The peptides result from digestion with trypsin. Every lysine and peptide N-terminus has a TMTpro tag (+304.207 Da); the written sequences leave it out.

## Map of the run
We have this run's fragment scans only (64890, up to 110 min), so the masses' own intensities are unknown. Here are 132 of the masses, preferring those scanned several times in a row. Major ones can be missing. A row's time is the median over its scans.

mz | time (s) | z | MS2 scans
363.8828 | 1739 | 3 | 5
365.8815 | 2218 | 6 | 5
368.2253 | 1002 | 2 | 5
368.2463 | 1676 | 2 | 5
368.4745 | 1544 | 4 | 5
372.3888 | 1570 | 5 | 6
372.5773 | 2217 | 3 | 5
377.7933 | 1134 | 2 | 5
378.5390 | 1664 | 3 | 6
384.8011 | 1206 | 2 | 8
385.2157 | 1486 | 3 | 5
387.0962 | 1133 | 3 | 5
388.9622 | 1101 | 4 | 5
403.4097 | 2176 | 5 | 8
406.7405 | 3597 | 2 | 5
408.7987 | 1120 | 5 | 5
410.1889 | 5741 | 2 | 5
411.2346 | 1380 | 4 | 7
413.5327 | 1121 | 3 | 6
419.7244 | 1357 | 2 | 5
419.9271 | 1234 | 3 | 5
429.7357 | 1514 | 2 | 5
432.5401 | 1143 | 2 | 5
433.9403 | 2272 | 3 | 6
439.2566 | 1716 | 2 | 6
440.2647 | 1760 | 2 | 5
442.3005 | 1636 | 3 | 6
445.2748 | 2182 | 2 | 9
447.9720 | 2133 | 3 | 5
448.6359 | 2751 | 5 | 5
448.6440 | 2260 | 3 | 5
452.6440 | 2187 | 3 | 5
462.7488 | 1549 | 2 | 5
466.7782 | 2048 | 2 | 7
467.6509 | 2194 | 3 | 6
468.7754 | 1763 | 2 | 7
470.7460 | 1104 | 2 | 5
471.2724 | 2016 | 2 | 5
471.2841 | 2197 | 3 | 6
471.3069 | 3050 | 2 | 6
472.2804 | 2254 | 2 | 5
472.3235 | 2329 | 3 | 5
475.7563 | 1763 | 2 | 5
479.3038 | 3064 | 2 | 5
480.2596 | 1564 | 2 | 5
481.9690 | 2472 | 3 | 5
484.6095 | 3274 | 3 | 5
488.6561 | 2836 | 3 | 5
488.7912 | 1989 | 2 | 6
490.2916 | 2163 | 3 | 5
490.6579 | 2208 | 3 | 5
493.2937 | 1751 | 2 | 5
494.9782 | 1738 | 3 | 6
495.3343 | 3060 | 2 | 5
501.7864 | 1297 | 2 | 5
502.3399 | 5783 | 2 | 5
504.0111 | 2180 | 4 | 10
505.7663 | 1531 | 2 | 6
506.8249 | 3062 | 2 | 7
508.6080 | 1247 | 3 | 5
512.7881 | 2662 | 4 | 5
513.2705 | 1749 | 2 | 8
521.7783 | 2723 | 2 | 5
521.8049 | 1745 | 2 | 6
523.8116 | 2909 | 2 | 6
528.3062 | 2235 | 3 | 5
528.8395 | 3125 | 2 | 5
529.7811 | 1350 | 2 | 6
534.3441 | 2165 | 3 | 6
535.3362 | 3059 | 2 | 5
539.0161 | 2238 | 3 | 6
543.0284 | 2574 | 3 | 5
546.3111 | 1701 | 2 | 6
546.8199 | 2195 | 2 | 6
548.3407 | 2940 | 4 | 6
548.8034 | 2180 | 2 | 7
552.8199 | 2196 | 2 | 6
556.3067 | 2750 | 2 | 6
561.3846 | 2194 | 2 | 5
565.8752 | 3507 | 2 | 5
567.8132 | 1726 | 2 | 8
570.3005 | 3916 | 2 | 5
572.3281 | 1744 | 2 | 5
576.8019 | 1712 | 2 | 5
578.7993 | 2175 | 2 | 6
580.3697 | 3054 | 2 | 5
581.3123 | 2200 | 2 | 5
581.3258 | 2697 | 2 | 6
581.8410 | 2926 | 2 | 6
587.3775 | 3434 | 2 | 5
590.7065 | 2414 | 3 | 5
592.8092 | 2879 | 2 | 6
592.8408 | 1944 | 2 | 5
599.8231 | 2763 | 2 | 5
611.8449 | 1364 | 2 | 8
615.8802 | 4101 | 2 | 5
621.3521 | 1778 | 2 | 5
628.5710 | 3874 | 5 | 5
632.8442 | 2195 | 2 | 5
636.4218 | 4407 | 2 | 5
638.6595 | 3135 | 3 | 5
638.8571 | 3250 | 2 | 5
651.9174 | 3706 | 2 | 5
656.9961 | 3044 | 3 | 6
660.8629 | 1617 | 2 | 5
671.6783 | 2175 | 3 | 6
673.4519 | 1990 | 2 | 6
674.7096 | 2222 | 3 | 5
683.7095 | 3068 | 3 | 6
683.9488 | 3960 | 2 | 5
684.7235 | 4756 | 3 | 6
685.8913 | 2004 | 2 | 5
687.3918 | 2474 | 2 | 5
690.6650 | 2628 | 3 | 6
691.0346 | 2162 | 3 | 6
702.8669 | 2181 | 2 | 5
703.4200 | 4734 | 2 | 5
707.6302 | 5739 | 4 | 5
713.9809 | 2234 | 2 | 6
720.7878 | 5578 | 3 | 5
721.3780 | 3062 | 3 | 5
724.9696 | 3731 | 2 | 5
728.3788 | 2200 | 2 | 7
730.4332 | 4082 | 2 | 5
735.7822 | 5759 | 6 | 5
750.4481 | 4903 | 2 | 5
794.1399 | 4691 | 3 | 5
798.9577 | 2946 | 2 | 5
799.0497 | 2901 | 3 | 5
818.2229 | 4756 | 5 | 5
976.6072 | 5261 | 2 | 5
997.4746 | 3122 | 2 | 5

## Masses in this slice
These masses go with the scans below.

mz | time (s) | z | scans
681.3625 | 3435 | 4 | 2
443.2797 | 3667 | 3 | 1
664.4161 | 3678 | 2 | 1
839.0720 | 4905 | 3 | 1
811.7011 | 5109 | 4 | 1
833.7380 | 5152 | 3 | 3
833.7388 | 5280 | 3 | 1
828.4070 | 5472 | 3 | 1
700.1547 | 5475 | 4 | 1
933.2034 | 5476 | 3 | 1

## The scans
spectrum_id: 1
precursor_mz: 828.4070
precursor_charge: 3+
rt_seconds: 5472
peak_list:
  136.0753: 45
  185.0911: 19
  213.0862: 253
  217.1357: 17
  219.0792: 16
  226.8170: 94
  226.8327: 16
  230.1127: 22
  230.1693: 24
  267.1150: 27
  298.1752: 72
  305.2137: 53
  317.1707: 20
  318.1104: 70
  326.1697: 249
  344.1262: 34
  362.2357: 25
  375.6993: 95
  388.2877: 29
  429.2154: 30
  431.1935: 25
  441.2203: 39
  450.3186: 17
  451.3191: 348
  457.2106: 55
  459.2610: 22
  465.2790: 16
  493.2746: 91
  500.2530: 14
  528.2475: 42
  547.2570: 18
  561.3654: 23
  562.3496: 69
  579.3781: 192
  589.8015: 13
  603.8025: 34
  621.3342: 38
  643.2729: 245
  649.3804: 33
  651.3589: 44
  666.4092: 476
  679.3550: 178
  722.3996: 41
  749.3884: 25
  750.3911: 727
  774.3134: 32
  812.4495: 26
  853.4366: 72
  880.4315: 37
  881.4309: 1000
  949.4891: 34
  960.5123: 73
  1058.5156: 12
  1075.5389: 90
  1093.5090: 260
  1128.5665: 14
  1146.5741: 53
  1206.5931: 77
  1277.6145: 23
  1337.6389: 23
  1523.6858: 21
Proposed peptide: GMWAMPDLMADMYSQK
Reliability: 0.99
Other contenders: none close
Fragment annotation:
136.0753 immonium Y
185.0911 PD-CO internal
213.0862 PD internal
305.2137 cleaved tag
318.1104 MAD internal
326.1697 PDL internal
344.1262 MPD internal
362.2357 b1
431.1935 DLMA internal
451.3191 y1
457.2106 MPDL internal
465.2790 a2
493.2746 b2
528.2475 PDLMA internal
561.3654 y2-H2O
562.3496 y2-NH3
579.3781 y2
643.2729 PDLMAD internal
649.3804 y3-NH3
651.3589 a3
666.4092 y3
679.3550 b3
722.3996 a4
750.3911 b4
812.4495 y4-NH3
853.4366 a5
881.4309 b5
960.5123 y5
1058.5156 y6-NH3
1075.5389 y6
1093.5090 b7
1128.5665 y7-H2O
1146.5741 y7
1206.5931 b8
1277.6145 y8
1337.6389 b9
1523.6858 b11

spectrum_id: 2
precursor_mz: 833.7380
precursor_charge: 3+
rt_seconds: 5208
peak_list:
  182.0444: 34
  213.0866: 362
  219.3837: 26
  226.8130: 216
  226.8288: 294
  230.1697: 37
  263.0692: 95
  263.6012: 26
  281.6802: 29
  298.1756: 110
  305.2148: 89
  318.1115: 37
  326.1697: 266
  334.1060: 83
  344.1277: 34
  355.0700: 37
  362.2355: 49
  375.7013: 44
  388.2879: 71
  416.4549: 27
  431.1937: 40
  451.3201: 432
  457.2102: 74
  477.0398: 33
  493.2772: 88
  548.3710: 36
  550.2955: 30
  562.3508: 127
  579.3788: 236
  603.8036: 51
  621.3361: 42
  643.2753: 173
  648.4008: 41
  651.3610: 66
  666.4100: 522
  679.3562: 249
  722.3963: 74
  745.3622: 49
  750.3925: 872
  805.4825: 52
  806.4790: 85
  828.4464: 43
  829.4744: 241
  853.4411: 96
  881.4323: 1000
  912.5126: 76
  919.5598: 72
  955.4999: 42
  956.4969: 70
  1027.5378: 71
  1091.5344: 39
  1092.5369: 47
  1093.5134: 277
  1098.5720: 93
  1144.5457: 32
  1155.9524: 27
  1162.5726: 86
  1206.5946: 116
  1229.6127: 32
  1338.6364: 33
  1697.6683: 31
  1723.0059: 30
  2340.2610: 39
Against scan 1, the neutral mass is about 15.99 Da heavier. The peaks in common include that scan's b3, b4, b5, b7, b8, y1, y2 and y3. Shifted by that mass: scan 1's y6 to 1091.5344, y7 to 1162.5726.
Proposed peptide: GMWAMPDLMADM[Oxidation]YSQK
Reliability: 0.99
Other contenders: none close
Fragment annotation:
213.0866 PD internal
263.0692 DM[Oxidation] internal
281.6802 y2-NH3²⁺
305.2148 cleaved tag
318.1115 MAD internal
326.1697 PDL internal
334.1060 ADM[Oxidation] internal
344.1277 MPD internal
362.2355 b1
431.1937 DLMA internal
451.3201 y1
457.2102 MPDL internal
493.2772 b2
562.3508 y2-NH3
579.3788 y2
643.2753 PDLMAD internal
648.4008 y3-H2O
651.3610 a3
666.4100 y3
679.3562 b3
722.3963 a4
750.3925 b4
829.4744 y4
853.4411 a5
881.4323 b5
912.5126 y5-CH4SO
1027.5378 y6-CH4SO
1091.5344 y6
1092.5369 y6 13C
1093.5134 b7
1098.5720 y7-CH4SO
1162.5726 y7
1206.5946 b8
1229.6127 y8-CH4SO

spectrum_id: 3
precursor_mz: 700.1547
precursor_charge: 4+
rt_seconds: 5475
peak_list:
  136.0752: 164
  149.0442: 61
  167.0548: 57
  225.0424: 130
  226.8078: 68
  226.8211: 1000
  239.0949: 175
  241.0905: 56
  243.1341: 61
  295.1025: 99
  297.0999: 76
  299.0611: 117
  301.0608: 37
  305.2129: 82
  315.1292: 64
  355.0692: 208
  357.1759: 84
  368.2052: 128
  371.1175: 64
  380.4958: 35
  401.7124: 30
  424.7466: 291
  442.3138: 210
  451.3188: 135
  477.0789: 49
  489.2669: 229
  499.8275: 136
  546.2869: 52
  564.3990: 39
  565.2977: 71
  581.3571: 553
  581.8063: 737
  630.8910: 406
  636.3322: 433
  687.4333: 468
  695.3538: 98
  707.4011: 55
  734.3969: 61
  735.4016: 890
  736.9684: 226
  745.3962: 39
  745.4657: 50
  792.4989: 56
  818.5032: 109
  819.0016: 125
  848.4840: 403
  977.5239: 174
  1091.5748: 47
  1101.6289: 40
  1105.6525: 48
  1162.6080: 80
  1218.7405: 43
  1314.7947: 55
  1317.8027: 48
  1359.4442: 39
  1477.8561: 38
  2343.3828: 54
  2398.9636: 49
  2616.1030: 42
Proposed peptide: MEAVLENAYVLVYDKK
Reliability: 0.99
Other contenders: none close
Fragment annotation:
136.0752 immonium Y
243.1341 LE internal
305.2129 cleaved tag
315.1292 ENA internal
357.1759 LEN internal
442.3138 y2²⁺
451.3188 y1
499.8275 y3²⁺
565.2977 b2
581.3571 y4²⁺
630.8910 y5²⁺
636.3322 b3
687.4333 y6²⁺
735.4016 b4
736.9684 y7²⁺
818.5032 y8²⁺
819.0016 y8²⁺ 13C
848.4840 b5
977.5239 b6
1091.5748 b7
1162.6080 b8

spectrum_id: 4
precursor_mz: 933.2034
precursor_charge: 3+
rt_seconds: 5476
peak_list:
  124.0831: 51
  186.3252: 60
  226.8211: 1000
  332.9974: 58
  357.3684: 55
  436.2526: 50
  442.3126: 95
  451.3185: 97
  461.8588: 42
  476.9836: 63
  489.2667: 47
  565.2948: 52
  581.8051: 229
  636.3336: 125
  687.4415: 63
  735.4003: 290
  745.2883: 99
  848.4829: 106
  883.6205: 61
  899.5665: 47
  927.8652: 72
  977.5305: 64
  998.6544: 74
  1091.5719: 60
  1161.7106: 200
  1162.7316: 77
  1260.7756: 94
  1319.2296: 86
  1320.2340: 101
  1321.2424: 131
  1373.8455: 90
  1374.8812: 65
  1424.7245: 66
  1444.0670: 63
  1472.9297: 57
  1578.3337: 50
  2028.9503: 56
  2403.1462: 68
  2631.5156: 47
The same neutral mass as scan 3, at another charge and at about the same time. The peaks in common include scan 3's b3, b4, b5, b6, b7, y1, y2²⁺ and y6²⁺.
Proposed peptide: MEAVLENAYVLVYDKK
Reliability: 0.99
Other contenders: none close
Fragment annotation:
436.2526 b1
442.3126 y2²⁺
451.3185 y1
565.2948 b2
636.3336 b3
687.4415 y6²⁺
735.4003 b4
848.4829 b5
883.6205 y2
977.5305 b6
998.6544 y3
1091.5719 b7
1161.7106 y4
1260.7756 y5
1373.8455 y6
1424.7245 b10
1472.9297 y7

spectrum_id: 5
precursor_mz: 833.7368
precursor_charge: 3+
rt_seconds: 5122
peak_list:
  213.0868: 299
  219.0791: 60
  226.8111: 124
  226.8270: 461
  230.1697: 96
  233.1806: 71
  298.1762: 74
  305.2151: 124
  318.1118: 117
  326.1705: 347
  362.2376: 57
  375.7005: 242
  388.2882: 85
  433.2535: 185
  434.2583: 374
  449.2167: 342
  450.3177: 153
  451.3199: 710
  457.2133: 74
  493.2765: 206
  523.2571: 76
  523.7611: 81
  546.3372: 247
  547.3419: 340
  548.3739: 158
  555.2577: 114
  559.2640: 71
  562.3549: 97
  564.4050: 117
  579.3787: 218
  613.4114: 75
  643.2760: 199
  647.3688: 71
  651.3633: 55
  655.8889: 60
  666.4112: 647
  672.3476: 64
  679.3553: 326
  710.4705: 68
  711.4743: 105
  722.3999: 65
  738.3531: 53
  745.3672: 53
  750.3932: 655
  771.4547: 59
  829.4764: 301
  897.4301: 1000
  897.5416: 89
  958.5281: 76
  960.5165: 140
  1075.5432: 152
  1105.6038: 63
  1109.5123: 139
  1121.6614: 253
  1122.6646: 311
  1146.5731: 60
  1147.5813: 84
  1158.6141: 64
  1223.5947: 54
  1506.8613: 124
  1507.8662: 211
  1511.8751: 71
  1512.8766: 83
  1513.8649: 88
The same precursor as scan 2. A modification may sit on another residue here, which would move the fragments between the two sites. The peaks in common include that scan's b1, b2, b3, b4, y1, y2, y3 and y4.
Proposed peptide: GMWAM[Oxidation]PDLMADMYSQK
Reliability: 0.99
Other contenders: none close
Fragment annotation:
213.0868 PD internal
219.0791 AM[Oxidation] internal
305.2151 cleaved tag
318.1118 MAD internal
326.1705 PDL internal
362.2376 b1
451.3199 y1
457.2133 PDLM internal
493.2765 b2
562.3549 y2-NH3
579.3787 y2
643.2760 PDLMAD internal
651.3633 a3
666.4112 y3
679.3553 b3
722.3999 a4
750.3932 b4
829.4764 y4
897.4301 b5
960.5165 y5
1075.5432 y6
1109.5123 b7
1146.5731 y7
1147.5813 y7 13C

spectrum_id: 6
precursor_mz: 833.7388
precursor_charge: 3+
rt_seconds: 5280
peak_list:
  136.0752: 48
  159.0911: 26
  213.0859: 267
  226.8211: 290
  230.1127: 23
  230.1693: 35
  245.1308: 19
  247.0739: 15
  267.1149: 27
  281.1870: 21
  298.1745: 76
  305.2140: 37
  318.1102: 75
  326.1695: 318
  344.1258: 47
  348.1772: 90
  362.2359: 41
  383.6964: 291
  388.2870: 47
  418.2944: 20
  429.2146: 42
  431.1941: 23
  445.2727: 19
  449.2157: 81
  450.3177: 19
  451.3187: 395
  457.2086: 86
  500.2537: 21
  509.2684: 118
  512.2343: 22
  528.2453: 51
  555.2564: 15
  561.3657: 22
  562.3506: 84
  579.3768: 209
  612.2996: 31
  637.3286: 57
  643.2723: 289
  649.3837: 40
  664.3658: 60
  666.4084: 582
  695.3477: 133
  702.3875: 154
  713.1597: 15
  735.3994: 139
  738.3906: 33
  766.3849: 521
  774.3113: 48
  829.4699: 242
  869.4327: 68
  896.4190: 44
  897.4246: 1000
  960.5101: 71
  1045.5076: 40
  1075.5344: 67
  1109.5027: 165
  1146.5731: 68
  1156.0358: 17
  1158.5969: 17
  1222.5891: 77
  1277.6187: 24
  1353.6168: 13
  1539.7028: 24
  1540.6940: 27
Same precursor as scan 2. A modification may sit on another residue here, which would move the fragments between the two sites. The peaks in common include scan 2's b1, y1, y2, y3 and y4.
Proposed peptide: GM[Oxidation]WAMPDLMADMYSQK
Reliability: 0.99
Other contenders: none close
Fragment annotation:
136.0752 immonium Y
159.0911 immonium W
213.0859 PD internal
245.1308 LM internal
247.0739 DM internal
305.2140 cleaved tag
318.1102 MAD internal
326.1695 PDL internal
344.1258 MPD internal
362.2359 b1
431.1941 DLMA internal
445.2727 b2-CH4SO
451.3187 y1
457.2086 MPDL internal
509.2684 b2
528.2453 PDLMA internal
561.3657 y2-H2O
562.3506 y2-NH3
579.3768 y2
643.2723 PDLMAD internal
649.3837 y3-NH3
666.4084 y3
695.3477 b3
702.3875 b4-CH4SO
738.3906 a4
766.3849 b4
829.4699 y4
869.4327 a5
897.4246 b5
960.5101 y5
1045.5076 b7-CH4SO
1075.5344 y6
1109.5027 b7
1146.5731 y7
1158.5969 b8-CH4SO
1222.5891 b8
1277.6187 y8
1353.6168 b9
1539.7028 b11
1540.6940 b11 13C

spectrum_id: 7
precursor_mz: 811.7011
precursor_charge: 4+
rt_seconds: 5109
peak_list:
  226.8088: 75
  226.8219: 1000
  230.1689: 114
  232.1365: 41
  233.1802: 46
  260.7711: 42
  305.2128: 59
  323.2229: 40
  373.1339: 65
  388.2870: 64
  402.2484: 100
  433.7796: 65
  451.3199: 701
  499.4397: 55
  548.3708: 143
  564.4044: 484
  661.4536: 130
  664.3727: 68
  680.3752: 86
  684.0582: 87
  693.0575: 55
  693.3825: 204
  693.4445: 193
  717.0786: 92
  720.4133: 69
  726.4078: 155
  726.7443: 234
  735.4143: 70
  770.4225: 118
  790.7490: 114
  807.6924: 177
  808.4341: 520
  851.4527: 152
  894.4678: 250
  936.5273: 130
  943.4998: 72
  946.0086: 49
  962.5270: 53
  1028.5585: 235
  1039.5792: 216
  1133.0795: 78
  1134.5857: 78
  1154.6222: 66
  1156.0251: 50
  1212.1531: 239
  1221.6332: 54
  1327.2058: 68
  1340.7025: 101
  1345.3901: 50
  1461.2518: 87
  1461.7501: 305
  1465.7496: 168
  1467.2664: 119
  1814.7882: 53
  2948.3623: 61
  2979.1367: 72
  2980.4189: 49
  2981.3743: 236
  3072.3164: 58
Proposed peptide: KETEFSRPLFFSVMDQELK
Reliability: 0.90
Other contenders: none close
Fragment annotation:
305.2128 cleaved tag
373.1339 DQE internal
402.2484 y4-H2O²⁺
433.7796 b2²⁺
451.3199 y1
564.4044 y2
664.3727 b11³⁺
693.3825 b12³⁺
693.4445 y3
726.4078 b13³⁺
726.7443 b13³⁺ 13C
735.4143 b7-NH3²⁺
808.4341 b15³⁺
936.5273 y5
1039.5792 b12²⁺
1154.6222 b14²⁺
1212.1531 b15²⁺
1340.7025 b17²⁺

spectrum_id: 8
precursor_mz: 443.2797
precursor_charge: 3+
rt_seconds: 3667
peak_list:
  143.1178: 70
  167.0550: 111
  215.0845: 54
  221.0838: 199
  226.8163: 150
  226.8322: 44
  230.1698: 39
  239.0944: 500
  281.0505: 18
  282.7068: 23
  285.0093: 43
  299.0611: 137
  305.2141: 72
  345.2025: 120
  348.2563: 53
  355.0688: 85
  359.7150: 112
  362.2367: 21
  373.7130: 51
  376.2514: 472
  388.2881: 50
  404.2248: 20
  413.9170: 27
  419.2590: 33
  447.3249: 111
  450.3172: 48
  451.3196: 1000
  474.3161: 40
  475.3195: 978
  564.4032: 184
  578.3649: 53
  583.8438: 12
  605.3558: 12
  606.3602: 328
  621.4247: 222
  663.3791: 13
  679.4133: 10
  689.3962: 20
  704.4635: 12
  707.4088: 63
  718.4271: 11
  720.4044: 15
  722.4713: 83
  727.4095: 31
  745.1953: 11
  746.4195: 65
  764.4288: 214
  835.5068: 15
Proposed peptide: AVMTGLK
Reliability: 0.99
Other contenders: none close
Fragment annotation:
282.7068 y2²⁺
305.2141 cleaved tag
348.2563 a1
376.2514 b1
447.3249 a2
451.3196 y1
475.3195 b2
564.4032 y2
578.3649 a3
606.3602 b3
621.4247 y3
679.4133 a4
689.3962 b4-H2O
704.4635 y4-H2O
707.4088 b4
722.4713 y4
746.4195 b5-H2O
764.4288 b5
835.5068 y5-H2O

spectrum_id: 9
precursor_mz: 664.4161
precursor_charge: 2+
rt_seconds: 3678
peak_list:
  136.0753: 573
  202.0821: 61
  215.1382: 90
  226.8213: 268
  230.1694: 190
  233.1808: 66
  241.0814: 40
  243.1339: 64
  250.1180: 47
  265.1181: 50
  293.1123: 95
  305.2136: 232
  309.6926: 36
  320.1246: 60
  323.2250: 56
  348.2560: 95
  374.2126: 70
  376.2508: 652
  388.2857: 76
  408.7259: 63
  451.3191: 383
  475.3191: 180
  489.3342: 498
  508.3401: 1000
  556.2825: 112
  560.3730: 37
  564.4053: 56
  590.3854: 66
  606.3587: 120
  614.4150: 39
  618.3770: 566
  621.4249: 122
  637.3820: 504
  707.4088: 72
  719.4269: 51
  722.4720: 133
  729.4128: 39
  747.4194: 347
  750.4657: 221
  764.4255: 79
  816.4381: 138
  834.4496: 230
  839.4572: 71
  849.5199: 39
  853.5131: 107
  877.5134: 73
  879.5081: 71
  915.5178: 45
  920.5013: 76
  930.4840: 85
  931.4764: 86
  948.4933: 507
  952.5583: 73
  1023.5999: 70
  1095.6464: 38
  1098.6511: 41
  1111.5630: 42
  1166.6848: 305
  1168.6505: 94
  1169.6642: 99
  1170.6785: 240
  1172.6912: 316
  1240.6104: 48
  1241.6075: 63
The same neutral mass as scan 8, in a different charge state and at about the same time. The peaks in common include scan 8's b2, b3, b4, b5, y1, y2, y3 and y4.
Proposed peptide: AVMTGLK
Reliability: 0.99
Other contenders: none close
Fragment annotation:
305.2136 cleaved tag
348.2560 a1
376.2508 b1
451.3191 y1
475.3191 b2
564.4053 y2
606.3587 b3
621.4249 y3
707.4088 b4
722.4720 y4
764.4255 b5
849.5199 a6
853.5131 y5
877.5134 b6
Another precursor seems to contribute: ALEESNYELEGK [z=3] - b2 489.3342, y2 508.3401, b3 618.3770, y3 637.3820, b4 747.4194, y4 750.4657, b5 834.4496, y5 879.5081, b6 948.4933, b7 1111.5630

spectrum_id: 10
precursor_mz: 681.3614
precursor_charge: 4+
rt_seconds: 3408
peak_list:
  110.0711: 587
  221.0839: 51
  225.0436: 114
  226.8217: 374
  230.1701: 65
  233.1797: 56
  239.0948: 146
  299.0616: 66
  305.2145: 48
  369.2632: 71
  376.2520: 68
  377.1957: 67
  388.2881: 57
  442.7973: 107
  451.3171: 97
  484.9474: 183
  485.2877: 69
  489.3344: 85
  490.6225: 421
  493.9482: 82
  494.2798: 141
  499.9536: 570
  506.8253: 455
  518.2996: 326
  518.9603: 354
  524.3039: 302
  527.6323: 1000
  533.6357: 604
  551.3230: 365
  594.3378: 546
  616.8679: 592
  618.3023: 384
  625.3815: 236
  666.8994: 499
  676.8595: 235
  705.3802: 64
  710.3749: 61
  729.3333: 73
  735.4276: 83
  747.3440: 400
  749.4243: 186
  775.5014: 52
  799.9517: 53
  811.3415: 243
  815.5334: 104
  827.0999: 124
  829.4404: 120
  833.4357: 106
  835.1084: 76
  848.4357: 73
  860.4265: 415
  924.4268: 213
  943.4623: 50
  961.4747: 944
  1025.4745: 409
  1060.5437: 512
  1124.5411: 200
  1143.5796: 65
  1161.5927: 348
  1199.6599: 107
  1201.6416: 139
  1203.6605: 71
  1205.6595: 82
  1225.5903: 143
Proposed peptide: KFQYGQHTVTLETGM[Oxidation]MAR
Reliability: 0.70
Other contenders: KFQYGQHTVTLETGMM[Oxidation]AR (prob. 0.25)
The fragments leave the site open.
Fragment annotation, taking the likeliest candidate:
110.0711 immonium H
305.2145 cleaved tag
369.2632 b1²⁺
377.1957 y3
442.7973 b2²⁺
499.9536 b7³⁺
506.8253 b3²⁺
533.6357 b8³⁺
616.8679 b5²⁺
618.3023 y6-CH4SO
676.8595 precursor-H2O⁴⁺
747.3440 y7-CH4SO
749.4243 b7²⁺
799.9517 b8²⁺
811.3415 y7
860.4265 y8-CH4SO
924.4268 y8
961.4747 y9-CH4SO
1025.4745 y9
1060.5437 y10-CH4SO
1124.5411 y10
1161.5927 y11-CH4SO
1225.5903 y11

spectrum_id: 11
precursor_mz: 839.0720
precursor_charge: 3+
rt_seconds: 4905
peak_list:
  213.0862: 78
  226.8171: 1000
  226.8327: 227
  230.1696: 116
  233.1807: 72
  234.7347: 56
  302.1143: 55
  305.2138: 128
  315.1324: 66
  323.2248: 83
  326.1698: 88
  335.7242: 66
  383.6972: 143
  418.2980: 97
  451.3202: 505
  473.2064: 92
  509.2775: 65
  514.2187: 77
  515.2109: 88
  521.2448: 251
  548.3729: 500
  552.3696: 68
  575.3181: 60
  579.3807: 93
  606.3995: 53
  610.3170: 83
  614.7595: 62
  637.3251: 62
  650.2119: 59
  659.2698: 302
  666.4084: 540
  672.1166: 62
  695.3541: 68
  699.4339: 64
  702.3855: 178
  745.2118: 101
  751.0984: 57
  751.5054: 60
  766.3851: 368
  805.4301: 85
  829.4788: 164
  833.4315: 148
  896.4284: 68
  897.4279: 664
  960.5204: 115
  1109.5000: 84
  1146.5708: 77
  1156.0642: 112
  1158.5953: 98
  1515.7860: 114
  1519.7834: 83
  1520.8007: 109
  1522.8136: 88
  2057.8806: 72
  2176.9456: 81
Compared with scan 6, the neutral mass is about 16.00 Da heavier. Recurring here: scan 6's b5, b7, y1, y2, y3, y4, y5 and y7.
Proposed peptide: GM[Oxidation]WAMPDLM[Oxidation]ADMYSQK
Reliability: 0.98
Other contenders: none close
Fragment annotation:
305.2138 cleaved tag
326.1698 PDL internal
451.3202 y1
473.2064 PDLM[Oxidation] internal
509.2775 b2
579.3807 y2
659.2698 PDLM[Oxidation]AD internal
666.4084 y3
695.3541 b3
702.3855 b4-CH4SO
766.3851 b4
829.4788 y4
833.4315 b5-CH4SO
897.4279 b5
960.5204 y5
1109.5000 b7
1146.5708 y7
1158.5953 b8-CH4SO

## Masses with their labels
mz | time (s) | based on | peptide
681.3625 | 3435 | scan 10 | KFQYGQHTVTLETGM[Oxidation]MAR (site uncertain)
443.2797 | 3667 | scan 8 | AVMTGLK
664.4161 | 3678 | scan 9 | AVMTGLK
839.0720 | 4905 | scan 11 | GM[Oxidation]WAMPDLM[Oxidation]ADMYSQK
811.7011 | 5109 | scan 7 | KETEFSRPLFFSVMDQELK
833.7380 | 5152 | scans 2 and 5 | GMWAM[Oxidation]PDLMADMYSQK
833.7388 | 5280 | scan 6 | GM[Oxidation]WAMPDLMADMYSQK
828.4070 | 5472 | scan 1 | GMWAMPDLMADMYSQK
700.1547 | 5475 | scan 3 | MEAVLENAYVLVYDKK
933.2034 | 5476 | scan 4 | MEAVLENAYVLVYDKK